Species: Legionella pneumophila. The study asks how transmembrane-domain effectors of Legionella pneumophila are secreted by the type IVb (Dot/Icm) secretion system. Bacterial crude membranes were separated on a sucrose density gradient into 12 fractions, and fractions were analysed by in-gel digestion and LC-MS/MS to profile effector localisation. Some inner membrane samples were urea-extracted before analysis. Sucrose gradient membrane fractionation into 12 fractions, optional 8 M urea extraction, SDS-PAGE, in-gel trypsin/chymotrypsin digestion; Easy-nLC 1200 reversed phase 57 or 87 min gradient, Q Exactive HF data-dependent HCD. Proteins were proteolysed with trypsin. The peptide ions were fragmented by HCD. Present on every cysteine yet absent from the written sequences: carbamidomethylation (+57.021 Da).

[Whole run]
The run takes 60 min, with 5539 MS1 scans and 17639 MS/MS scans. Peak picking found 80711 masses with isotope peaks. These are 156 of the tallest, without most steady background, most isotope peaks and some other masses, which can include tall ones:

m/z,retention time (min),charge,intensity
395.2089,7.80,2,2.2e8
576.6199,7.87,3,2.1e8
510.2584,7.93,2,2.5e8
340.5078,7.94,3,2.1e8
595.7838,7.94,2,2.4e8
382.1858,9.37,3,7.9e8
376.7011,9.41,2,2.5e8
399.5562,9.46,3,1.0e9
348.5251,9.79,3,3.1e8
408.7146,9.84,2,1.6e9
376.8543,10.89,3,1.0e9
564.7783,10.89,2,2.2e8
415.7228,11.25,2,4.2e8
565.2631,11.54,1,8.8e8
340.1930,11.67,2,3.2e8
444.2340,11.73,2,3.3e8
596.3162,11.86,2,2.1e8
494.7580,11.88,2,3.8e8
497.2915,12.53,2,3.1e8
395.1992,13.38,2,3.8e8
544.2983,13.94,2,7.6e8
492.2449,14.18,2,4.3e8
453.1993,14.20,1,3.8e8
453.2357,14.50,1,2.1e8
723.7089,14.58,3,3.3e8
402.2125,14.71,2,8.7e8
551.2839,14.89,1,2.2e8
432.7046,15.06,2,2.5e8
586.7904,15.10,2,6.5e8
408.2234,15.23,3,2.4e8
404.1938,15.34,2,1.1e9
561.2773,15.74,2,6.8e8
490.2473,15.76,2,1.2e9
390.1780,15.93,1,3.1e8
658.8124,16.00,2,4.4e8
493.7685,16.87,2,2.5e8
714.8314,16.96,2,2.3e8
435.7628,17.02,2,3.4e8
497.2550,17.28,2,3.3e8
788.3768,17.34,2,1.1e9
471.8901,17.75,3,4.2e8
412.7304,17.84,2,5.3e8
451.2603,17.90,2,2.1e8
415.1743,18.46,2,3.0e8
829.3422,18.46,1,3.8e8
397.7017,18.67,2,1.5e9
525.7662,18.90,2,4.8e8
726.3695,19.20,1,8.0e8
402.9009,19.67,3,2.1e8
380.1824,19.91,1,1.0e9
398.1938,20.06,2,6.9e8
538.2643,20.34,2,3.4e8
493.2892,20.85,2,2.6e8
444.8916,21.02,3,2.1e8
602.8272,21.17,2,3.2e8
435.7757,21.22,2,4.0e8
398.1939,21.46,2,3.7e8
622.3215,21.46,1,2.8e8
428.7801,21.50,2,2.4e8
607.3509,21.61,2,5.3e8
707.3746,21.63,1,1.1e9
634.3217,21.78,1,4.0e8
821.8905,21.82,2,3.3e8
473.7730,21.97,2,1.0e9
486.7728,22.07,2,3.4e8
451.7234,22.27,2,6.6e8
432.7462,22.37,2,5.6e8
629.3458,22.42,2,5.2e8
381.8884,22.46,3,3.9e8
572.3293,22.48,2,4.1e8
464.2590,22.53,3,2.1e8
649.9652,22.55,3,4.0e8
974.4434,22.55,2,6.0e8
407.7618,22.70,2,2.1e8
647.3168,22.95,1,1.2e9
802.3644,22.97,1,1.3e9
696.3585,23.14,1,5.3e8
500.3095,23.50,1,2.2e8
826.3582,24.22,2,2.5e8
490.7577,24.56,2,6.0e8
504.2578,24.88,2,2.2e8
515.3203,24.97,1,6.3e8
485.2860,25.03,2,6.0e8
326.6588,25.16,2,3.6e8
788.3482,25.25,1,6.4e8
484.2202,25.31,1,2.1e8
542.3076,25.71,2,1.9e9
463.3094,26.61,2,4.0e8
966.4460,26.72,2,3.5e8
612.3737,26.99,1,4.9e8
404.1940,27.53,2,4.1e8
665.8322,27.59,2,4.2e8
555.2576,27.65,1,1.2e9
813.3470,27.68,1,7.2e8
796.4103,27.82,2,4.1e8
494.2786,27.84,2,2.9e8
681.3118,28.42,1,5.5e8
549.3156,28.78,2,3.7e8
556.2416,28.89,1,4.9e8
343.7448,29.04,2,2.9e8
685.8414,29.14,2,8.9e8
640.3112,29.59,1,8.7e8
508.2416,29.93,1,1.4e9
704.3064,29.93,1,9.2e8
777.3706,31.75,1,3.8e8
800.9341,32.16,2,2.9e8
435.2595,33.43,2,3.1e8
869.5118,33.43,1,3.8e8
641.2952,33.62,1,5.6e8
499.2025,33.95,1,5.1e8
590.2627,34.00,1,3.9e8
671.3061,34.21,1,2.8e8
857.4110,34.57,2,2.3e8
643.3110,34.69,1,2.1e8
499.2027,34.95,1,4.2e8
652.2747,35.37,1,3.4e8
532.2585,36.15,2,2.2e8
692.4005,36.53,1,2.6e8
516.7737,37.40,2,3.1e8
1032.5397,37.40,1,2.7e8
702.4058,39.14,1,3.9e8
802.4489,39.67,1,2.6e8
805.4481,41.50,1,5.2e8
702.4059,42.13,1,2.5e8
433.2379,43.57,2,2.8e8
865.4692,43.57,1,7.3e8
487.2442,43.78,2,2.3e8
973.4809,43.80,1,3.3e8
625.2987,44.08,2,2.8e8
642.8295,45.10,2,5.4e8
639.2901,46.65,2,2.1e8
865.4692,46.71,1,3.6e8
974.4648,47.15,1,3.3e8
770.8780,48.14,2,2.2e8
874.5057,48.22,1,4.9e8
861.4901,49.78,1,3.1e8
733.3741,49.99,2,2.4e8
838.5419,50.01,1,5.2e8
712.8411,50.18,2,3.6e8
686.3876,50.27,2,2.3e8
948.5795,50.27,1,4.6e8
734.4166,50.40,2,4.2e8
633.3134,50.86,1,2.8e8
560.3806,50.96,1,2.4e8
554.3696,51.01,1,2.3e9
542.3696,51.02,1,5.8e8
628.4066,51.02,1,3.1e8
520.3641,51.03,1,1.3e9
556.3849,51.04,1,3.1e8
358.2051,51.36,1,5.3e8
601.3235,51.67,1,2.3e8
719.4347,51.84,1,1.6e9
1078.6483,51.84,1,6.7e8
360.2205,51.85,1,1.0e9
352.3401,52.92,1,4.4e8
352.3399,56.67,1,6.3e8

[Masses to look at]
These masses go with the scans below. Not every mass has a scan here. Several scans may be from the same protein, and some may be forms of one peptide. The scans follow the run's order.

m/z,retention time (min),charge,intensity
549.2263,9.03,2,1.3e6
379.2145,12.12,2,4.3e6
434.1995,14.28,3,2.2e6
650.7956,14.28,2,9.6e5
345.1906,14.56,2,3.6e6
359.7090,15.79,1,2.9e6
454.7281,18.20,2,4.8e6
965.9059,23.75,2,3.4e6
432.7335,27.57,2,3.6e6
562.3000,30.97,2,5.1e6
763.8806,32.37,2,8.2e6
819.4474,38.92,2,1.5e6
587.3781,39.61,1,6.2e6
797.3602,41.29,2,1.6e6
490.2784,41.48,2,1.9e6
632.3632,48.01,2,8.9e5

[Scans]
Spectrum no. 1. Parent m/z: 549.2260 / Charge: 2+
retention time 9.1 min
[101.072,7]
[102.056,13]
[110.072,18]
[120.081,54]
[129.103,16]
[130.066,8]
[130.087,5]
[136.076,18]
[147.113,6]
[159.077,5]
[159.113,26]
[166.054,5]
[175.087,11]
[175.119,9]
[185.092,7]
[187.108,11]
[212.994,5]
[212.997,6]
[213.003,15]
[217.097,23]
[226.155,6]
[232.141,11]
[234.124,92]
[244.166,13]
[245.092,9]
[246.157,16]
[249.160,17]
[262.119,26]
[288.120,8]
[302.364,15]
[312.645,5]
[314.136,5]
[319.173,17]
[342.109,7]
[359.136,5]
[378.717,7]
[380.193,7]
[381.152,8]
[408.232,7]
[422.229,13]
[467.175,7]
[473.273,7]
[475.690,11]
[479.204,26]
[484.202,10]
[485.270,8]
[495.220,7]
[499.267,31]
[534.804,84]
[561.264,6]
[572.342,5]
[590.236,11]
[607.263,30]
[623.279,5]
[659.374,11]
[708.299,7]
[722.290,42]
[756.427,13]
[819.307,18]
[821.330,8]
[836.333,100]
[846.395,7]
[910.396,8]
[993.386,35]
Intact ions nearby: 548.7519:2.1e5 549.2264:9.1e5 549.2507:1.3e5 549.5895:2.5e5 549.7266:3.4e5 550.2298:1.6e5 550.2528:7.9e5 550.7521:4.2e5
Match: NFNDQCSGR
Chance of being right: 0.99
Protein: Dot/Icm T4SS effector LegT (legT, A0AAN5PHD3)
Interpreted peaks: 175.12 -> y1, 232.14 -> y2, 319.17 -> y3, 479.20 -> y4, 607.26 -> y5, 722.29 -> y6, 836.33 -> y7, 262.12 -> b2, 590.24 -> y5-NH3, 819.31 -> y7-NH3, 245.09 -> b2-NH3, 359.14 -> b3-NH3, 234.12 -> a2, 101.07 -> immonium Q, 120.08 -> immonium F

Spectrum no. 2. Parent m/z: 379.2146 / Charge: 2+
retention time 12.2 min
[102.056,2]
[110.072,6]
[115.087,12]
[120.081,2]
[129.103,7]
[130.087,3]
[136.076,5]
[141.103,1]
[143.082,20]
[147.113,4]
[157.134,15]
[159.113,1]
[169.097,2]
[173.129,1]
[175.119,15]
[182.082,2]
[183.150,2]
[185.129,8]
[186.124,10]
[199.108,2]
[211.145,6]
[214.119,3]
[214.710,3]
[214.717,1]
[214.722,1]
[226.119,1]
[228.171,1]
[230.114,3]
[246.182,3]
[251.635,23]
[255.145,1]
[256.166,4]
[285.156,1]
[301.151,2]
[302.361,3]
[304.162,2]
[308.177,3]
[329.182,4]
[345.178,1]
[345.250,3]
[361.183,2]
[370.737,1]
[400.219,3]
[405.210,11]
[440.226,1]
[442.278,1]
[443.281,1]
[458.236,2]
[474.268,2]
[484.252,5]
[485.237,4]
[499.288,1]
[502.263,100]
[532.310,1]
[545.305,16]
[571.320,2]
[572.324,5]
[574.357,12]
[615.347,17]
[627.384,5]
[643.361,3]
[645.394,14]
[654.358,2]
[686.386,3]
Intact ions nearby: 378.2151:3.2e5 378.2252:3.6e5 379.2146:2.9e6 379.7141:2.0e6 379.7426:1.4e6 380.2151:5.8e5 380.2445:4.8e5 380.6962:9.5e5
Match: AALPTER
Chance of being right: 0.99
Protein: Dot/Icm T4SS effector LegT (legT, A0AAN5PHD3)
Interpreted peaks: 175.12 -> y1, 304.16 -> y2, 405.21 -> y3, 502.26 -> y4, 251.64 -> y4(2+), 615.35 -> y5, 308.18 -> y5(2+), 686.39 -> y6, 143.08 -> b2, 256.17 -> b3, 484.25 -> y4-H2O, 485.24 -> y4-NH3, 115.09 -> a2, 228.17 -> a3, 157.13 -> internal AL-CO, 183.15 -> internal LP-CO, 185.13 -> internal AL, 199.11 -> internal PT, 211.15 -> internal LP, 102.06 -> immonium E

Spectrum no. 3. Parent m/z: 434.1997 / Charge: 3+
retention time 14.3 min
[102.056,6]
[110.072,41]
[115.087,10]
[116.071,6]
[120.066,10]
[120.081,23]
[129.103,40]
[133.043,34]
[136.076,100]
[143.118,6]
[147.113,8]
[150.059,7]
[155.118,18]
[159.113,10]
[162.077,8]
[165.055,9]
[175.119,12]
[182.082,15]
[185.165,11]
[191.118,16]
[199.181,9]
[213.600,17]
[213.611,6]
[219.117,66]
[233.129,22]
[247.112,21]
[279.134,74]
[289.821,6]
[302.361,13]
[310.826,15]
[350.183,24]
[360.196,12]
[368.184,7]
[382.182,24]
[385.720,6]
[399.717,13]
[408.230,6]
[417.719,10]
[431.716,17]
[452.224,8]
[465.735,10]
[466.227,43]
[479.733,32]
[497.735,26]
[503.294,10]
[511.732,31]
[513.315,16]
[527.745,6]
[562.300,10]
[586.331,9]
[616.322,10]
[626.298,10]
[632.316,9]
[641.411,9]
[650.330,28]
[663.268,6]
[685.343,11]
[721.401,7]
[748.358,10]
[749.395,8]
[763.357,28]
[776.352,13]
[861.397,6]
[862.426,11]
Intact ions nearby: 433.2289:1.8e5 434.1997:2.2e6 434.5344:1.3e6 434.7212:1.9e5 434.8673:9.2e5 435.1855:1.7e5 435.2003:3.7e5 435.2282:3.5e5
Match: M[Oxidation]VIEHHVCPY
Chance of being right: 0.99
Protein: Methylamine utilization protein MauE (JBK99_11255, A0AAN5Q1D6)
Interpreted peaks: 182.08 -> y1, 279.13 -> y2, 527.75 -> y8(2+), 247.11 -> b2, 360.20 -> b3, 626.30 -> b5, 763.36 -> b6, 382.18 -> b6(2+), 862.43 -> b7, 431.72 -> b7(2+), 511.73 -> b8(2+), 562.30 -> b5-CH4SO, 219.12 -> a2, 102.06 -> immonium E, 110.07 -> immonium H, 133.04 -> immonium C(cam), 136.08 -> immonium Y

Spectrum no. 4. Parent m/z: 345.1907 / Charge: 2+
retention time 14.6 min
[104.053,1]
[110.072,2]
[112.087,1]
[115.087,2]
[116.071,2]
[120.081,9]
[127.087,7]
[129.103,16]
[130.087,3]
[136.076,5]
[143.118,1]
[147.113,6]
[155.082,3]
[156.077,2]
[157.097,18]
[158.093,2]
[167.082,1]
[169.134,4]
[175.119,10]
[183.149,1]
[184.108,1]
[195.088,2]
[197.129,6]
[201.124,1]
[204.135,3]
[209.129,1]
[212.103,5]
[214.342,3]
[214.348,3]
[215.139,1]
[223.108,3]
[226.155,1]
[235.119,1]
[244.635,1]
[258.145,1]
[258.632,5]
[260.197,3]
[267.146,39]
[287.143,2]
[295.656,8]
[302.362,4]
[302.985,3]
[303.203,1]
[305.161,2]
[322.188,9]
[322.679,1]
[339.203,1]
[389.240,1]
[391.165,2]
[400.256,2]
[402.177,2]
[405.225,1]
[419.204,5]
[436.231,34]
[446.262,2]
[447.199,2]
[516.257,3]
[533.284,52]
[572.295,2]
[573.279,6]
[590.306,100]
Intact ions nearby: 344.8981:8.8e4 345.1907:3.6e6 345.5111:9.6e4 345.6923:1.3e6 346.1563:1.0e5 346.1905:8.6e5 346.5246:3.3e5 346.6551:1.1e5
Match: no confident match

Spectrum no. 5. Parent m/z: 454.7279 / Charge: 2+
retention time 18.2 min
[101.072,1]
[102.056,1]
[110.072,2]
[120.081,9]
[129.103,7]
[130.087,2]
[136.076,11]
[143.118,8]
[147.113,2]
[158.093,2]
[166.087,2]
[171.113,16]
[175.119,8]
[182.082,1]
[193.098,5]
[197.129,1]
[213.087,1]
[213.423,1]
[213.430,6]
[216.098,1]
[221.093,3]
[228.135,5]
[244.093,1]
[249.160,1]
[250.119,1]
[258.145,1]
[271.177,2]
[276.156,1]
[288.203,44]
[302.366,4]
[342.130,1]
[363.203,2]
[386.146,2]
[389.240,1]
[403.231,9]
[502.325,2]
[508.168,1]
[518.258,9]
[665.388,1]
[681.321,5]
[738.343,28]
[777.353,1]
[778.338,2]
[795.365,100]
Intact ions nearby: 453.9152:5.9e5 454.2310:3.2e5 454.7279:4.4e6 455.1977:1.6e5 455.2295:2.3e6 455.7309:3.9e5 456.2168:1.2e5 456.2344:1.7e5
Match: IGGYDDLR
Chance of being right: 0.99
Protein: Methylamine utilization protein MauE (JBK99_11255, A0AAN5Q1D6)
Interpreted peaks: 175.12 -> y1, 288.20 -> y2, 403.23 -> y3, 518.26 -> y4, 681.32 -> y5, 738.34 -> y6, 795.37 -> y7, 171.11 -> b2, 228.14 -> b3, 158.09 -> y1-NH3, 271.18 -> y2-NH3, 777.35 -> y7-H2O, 778.34 -> y7-NH3, 143.12 -> a2, 193.10 -> internal GY-CO, 221.09 -> internal GY, 136.08 -> immonium Y

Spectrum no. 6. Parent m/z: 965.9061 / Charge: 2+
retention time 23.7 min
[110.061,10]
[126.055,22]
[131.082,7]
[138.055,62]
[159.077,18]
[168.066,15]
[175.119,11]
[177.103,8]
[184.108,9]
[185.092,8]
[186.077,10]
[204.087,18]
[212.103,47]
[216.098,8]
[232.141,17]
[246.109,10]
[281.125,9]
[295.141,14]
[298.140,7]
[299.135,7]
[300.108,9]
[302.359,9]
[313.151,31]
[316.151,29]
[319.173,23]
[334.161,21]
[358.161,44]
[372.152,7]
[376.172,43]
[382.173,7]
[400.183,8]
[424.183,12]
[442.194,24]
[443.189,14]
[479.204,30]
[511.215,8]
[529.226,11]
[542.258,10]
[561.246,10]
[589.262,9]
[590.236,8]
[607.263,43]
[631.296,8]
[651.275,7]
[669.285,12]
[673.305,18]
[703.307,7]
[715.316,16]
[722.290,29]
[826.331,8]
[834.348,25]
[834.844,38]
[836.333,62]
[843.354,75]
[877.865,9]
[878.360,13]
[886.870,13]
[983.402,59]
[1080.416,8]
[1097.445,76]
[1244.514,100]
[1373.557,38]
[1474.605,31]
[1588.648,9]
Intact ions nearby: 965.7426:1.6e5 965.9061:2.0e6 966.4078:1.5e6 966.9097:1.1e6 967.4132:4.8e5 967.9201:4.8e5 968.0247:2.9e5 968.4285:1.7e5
Compared with scan 1, this peptide measures about 833.36 Da heavier. Shared peaks include that scan's y1, y2, y3, y4, y5, y6 and y7.
Match: SASPNTEFNFNDQCSGR
Chance of being right: 0.99
Protein: Dot/Icm T4SS effector LegT (legT, A0AAN5PHD3)
Interpreted peaks: 175.12 -> y1, 232.14 -> y2, 319.17 -> y3, 479.20 -> y4, 607.26 -> y5, 722.29 -> y6, 836.33 -> y7, 983.40 -> y8, 1097.45 -> y9, 1244.51 -> y10, 1373.56 -> y11, 1474.61 -> y12, 1588.65 -> y13, 843.35 -> y14(2+), 886.87 -> y15(2+), 159.08 -> b2, 246.11 -> b3, 590.24 -> y5-NH3, 1080.42 -> y9-NH3, 834.84 -> y14-NH3(2+), 877.87 -> y15-H2O(2+), 878.36 -> y15-NH3(2+), 669.29 -> b7-H2O, 131.08 -> a2, 184.11 -> internal PN-CO, 185.09 -> internal SP, 212.10 -> internal PN, 216.10 -> internal NT, 281.13 -> internal SPN-H2O, 295.14 -> internal PNT-H2O, 299.14 -> internal SPN, 313.15 -> internal PNT, 400.18 -> internal SPNT, 442.19 -> internal PNTE, 589.26 -> internal PNTEF, 703.31 -> internal PNTEFN

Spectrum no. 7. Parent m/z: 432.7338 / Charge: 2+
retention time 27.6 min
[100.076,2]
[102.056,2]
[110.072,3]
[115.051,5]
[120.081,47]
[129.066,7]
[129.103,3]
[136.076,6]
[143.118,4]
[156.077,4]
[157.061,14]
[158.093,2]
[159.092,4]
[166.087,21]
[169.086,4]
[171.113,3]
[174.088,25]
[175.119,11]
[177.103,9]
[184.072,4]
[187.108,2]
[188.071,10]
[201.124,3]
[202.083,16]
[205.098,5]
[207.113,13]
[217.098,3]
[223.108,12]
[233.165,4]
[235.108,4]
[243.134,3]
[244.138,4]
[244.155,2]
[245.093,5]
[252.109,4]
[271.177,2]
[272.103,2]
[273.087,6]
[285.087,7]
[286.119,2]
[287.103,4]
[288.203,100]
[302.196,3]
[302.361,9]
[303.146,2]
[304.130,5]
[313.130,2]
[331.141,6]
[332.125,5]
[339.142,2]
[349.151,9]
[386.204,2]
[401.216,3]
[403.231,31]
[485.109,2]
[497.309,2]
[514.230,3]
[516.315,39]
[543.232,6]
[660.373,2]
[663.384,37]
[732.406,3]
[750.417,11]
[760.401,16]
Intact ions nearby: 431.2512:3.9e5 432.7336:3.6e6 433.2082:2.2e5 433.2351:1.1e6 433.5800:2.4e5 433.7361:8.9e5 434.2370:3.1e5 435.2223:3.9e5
Match: NSFIDLR
Chance of being right: 0.99
Protein: ABC transporter substrate-binding protein (JBJ86_05115, A0AAN5PFL1)
Interpreted peaks: 175.12 -> y1, 288.20 -> y2, 403.23 -> y3, 516.32 -> y4, 663.38 -> y5, 750.42 -> y6, 202.08 -> b2, 349.15 -> b3, 158.09 -> y1-NH3, 271.18 -> y2-NH3, 386.20 -> y3-NH3, 732.41 -> y6-H2O, 184.07 -> b2-H2O, 331.14 -> b3-H2O, 332.13 -> b3-NH3, 174.09 -> a2, 207.11 -> internal SF-CO, 217.10 -> internal SF-H2O, 235.11 -> internal SF, 120.08 -> immonium F

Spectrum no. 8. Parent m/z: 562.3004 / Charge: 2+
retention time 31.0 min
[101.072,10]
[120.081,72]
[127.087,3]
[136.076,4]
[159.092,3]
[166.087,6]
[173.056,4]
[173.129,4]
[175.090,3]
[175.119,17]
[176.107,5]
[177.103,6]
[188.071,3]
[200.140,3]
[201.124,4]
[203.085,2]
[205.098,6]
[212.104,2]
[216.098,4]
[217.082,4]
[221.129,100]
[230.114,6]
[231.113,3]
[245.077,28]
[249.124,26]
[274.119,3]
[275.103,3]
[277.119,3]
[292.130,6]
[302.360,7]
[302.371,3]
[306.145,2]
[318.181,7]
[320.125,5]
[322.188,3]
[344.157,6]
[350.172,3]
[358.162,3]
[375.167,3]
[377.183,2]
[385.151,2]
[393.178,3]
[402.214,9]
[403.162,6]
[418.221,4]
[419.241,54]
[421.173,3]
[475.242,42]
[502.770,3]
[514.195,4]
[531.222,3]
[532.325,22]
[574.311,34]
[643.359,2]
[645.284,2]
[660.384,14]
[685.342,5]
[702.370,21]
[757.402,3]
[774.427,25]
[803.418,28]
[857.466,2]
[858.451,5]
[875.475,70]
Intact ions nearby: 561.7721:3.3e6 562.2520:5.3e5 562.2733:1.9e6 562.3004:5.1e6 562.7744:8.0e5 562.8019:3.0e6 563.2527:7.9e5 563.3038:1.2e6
Match: TFTNQLPFR
Chance of being right: 0.99
Protein: Dot/Icm T4SS effector LegT (legT, A0AAN5PHD3)
Interpreted peaks: 175.12 -> y1, 322.19 -> y2, 419.24 -> y3, 532.33 -> y4, 660.38 -> y5, 774.43 -> y6, 875.48 -> y7, 249.12 -> b2, 350.17 -> b3, 402.21 -> y3-NH3, 643.36 -> y5-NH3, 757.40 -> y6-NH3, 857.47 -> y7-H2O, 858.45 -> y7-NH3, 502.77 -> y8-H2O(2+), 231.11 -> b2-H2O, 221.13 -> a2, 216.10 -> internal TN, 344.16 -> internal TNQ, 101.07 -> immonium Q, 120.08 -> immonium F

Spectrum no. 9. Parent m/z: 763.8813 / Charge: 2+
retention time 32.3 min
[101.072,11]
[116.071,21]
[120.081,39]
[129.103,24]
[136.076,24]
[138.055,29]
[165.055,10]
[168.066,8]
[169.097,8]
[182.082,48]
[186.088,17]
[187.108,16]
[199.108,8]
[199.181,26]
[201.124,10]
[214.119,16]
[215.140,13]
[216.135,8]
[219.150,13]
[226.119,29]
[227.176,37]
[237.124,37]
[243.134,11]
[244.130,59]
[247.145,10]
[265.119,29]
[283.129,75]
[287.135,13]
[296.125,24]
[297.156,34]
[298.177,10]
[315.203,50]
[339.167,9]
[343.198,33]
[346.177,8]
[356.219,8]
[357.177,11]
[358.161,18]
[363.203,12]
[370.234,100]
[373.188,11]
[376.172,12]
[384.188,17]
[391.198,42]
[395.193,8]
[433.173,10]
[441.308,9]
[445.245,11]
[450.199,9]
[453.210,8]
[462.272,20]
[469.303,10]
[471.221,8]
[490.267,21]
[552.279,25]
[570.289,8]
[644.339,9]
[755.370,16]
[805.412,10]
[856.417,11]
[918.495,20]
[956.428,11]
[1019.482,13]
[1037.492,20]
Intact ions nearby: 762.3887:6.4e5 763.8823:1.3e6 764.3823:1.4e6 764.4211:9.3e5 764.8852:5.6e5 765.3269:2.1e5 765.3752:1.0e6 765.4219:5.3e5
Match: VSGVFPAQSSVGQTY
Chance of being right: 0.90
Protein: Dot/Icm T4SS effector LegT (legT, A0AAN5PHD3)
Interpreted peaks: 182.08 -> y1, 283.13 -> y2, 1037.49 -> y10, 187.11 -> b2, 244.13 -> b3, 343.20 -> b4, 490.27 -> b5, 265.12 -> y2-H2O, 450.20 -> y4-H2O, 1019.48 -> y10-H2O, 169.10 -> b2-H2O, 226.12 -> b3-H2O, 856.42 -> b9-NH3, 216.14 -> a3, 315.20 -> a4, 462.27 -> a5, 755.37 -> p-NH3(2+), 287.14 -> internal AQS, 297.16 -> internal PAQ, 384.19 -> internal PAQS, 391.20 -> internal SGVF, 471.22 -> internal PAQSS, 570.29 -> internal PAQSSV, 101.07 -> immonium Q, 120.08 -> immonium F, 136.08 -> immonium Y

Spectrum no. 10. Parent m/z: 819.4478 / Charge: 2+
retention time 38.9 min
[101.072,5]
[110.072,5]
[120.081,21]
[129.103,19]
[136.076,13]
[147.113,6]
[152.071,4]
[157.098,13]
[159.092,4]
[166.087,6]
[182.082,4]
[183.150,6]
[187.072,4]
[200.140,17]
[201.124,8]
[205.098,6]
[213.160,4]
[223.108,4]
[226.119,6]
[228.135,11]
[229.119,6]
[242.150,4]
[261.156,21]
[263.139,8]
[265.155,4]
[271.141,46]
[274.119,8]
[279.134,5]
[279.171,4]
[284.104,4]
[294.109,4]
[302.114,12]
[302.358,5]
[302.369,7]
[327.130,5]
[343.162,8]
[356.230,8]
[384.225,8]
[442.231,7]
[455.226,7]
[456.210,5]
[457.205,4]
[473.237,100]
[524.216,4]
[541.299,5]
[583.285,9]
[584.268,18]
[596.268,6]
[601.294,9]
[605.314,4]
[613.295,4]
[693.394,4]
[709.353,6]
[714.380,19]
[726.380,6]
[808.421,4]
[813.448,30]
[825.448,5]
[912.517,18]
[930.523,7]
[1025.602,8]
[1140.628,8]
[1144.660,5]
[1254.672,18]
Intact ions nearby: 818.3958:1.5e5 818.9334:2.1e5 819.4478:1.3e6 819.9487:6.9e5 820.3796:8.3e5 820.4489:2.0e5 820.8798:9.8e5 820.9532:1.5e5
Match: GVNINDLVVLQPDNK
Chance of being right: 0.99
Protein: Efflux RND transporter periplasmic adaptor subunit (JBK99_10345, A0AAN5Q124)
Interpreted peaks: 147.11 -> y1, 261.16 -> y2, 473.24 -> y4, 601.29 -> y5, 714.38 -> y6, 813.45 -> y7, 912.52 -> y8, 1025.60 -> y9, 1140.63 -> y10, 1254.67 -> y11, 157.10 -> b2, 271.14 -> b3, 384.23 -> b4, 613.30 -> b6, 726.38 -> b7, 825.45 -> b8, 455.23 -> y4-H2O, 456.21 -> y4-NH3, 583.29 -> y5-H2O, 584.27 -> y5-NH3, 596.27 -> b6-NH3, 709.35 -> b7-NH3, 808.42 -> b8-NH3, 129.10 -> a2, 356.23 -> a4, 200.14 -> internal NI-CO, 201.12 -> internal DL-CO, 213.16 -> internal LV, 226.12 -> internal QP, 228.14 -> internal NI, 229.12 -> internal DL, 242.15 -> internal LQ, 327.13 -> internal PDN, 343.16 -> internal IND, 442.23 -> internal NDLV, 457.21 -> internal NIND, 101.07 -> immonium Q

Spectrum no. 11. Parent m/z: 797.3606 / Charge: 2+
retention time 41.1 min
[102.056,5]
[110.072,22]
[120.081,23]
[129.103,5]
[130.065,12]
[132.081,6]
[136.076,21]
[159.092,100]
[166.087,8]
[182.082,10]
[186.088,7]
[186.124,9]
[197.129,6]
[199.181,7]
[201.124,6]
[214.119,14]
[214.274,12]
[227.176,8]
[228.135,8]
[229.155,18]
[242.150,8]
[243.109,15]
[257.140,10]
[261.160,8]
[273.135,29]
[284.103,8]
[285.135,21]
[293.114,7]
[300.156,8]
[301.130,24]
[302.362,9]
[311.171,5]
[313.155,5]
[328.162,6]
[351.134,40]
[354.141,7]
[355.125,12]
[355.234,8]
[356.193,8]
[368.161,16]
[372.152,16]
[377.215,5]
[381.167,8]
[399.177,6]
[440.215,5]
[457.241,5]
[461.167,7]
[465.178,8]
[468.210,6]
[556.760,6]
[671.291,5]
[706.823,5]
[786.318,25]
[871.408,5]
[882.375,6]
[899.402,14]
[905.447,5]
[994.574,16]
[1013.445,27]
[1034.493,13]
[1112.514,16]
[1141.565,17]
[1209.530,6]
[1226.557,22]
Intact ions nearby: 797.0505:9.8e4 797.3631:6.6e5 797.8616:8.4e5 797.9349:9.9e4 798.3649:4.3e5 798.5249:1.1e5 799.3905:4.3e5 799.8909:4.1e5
Match: [Gln->pyro-Glu]-QGYEVEDNWLTTR
Chance of being right: 0.90
Protein: Methylamine utilization protein MauE (JBK99_11255, A0AAN5Q1D6)
Interpreted peaks: 377.22 -> y3, 905.45 -> y7, 1034.49 -> y8, 461.17 -> b4, 102.06 -> immonium E, 136.08 -> immonium Y, 159.09 -> immonium W

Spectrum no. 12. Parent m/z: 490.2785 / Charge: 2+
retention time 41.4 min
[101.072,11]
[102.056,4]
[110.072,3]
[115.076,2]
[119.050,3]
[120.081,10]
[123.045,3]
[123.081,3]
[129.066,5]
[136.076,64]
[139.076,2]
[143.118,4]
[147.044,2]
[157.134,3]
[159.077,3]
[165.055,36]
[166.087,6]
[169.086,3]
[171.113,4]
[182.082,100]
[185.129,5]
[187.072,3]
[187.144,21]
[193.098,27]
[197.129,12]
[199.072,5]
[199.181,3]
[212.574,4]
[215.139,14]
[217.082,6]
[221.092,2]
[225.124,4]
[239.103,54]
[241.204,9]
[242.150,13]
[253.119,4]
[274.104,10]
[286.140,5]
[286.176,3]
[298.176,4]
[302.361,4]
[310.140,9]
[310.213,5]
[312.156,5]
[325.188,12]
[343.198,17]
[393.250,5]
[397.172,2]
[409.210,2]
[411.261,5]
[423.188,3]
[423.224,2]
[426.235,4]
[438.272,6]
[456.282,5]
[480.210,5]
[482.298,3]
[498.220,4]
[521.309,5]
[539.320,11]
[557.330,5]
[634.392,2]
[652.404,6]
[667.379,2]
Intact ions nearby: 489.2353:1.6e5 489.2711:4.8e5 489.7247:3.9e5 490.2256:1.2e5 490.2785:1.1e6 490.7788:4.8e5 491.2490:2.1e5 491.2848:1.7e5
Match: TLQLTIAGY
Chance of being right: 0.50
Alternatives: TIQLTIAGY [0.50]
The sequence fits with Ile and with Leu.
Protein: Dot/Icm T4SS effector LegT (legT, A0AAN5PHD3)
Interpreted peaks under the best match: 182.08 -> y1, 239.10 -> y2, 310.14 -> y3, 423.22 -> y4, 215.14 -> b2, 343.20 -> b3, 456.28 -> b4, 557.33 -> b5, 221.09 -> y2-H2O, 197.13 -> b2-H2O, 325.19 -> b3-H2O, 438.27 -> b4-H2O, 539.32 -> b5-H2O, 652.40 -> b6-H2O, 187.14 -> a2, 129.07 -> internal AG, 157.13 -> internal IA-CO, 185.13 -> internal IA, 242.15 -> internal LQ, 286.18 -> internal TIA, 101.07 -> immonium Q, 136.08 -> immonium Y

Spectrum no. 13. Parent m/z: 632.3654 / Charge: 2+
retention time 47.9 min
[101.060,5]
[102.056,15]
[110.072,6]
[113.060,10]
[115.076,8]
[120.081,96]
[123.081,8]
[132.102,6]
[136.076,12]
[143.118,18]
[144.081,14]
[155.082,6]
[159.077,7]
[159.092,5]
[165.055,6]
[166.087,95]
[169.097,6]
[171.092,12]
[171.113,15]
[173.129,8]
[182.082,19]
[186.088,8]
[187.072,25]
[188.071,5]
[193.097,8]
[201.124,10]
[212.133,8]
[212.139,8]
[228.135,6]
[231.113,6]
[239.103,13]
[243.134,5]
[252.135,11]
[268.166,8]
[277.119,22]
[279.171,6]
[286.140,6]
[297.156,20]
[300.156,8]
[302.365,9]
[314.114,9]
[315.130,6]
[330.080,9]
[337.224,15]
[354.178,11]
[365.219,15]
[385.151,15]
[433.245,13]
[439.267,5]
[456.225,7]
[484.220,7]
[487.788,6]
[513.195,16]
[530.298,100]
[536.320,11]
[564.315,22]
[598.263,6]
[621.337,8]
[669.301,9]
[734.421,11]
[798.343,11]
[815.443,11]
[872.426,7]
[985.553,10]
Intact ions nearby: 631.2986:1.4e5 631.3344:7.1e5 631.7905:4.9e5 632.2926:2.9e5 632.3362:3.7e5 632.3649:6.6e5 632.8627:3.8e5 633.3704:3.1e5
Match: GIPAQGPIPPGIF
Chance of being right: 0.90
Protein: ABC transporter substrate-binding protein (JBJ86_05115, A0AAN5PFL1)
Interpreted peaks: 166.09 -> y1, 279.17 -> y2, 433.25 -> y4, 530.30 -> y5, 171.11 -> b2, 268.17 -> b3, 621.34 -> b7, 734.42 -> b8, 985.55 -> b11, 143.12 -> a2, 155.08 -> internal GP, 169.10 -> internal PA, 186.09 -> internal QG, 252.14 -> internal PPG, 297.16 -> internal PAQ, 354.18 -> internal PAQG, 365.22 -> internal GPIP, 564.32 -> internal PAQGPI, 120.08 -> immonium F

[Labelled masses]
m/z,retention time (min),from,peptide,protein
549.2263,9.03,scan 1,NFNDQCSGR,legT
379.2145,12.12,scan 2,AALPTER,legT
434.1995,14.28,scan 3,M[Oxidation]VIEHHVCPY,Methylamine utilization protein MauE (A0AAN5Q1D6)
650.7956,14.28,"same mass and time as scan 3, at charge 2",M[Oxidation]VIEHHVCPY,Methylamine utilization protein MauE (A0AAN5Q1D6)
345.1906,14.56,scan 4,unknown,-
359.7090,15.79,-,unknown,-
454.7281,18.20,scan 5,IGGYDDLR,Methylamine utilization protein MauE (A0AAN5Q1D6)
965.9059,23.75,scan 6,SASPNTEFNFNDQCSGR,legT
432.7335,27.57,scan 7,NSFIDLR,ABC transporter substrate-binding protein (A0AAN5PFL1)
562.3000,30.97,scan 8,TFTNQLPFR,legT
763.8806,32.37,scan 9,VSGVFPAQSSVGQTY,legT
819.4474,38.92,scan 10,GVNINDLVVLQPDNK,Efflux RND transporter periplasmic adaptor subunit (A0AAN5Q124)
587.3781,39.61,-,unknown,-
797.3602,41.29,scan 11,[Gln->pyro-Glu]-QGYEVEDNWLTTR,Methylamine utilization protein MauE (A0AAN5Q1D6)
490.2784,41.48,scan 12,TLQLTIAGY (I or L uncertain),legT
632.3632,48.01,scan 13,GIPAQGPIPPGIF,ABC transporter substrate-binding protein (A0AAN5PFL1)

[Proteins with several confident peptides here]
- Scans 1, 2, 6, 8, 9 and 12: 6 peptides of Dot/Icm T4SS effector LegT (legT, A0AAN5PHD3). These scans cover residues 56-70, 75-83, 93-109, 132-140 and 388-394 of its 821 residues.
- Scans 3, 5 and 11: 3 peptides of Methylamine utilization protein MauE (JBK99_11255, A0AAN5Q1D6). These scans cover residues 14-23, 34-46 and 71-78 of its 247 residues.
- Scans 7 and 13: 2 peptides of ABC transporter substrate-binding protein (JBJ86_05115, A0AAN5PFL1). These scans cover residues 220-226 and 452-464 of its 727 residues.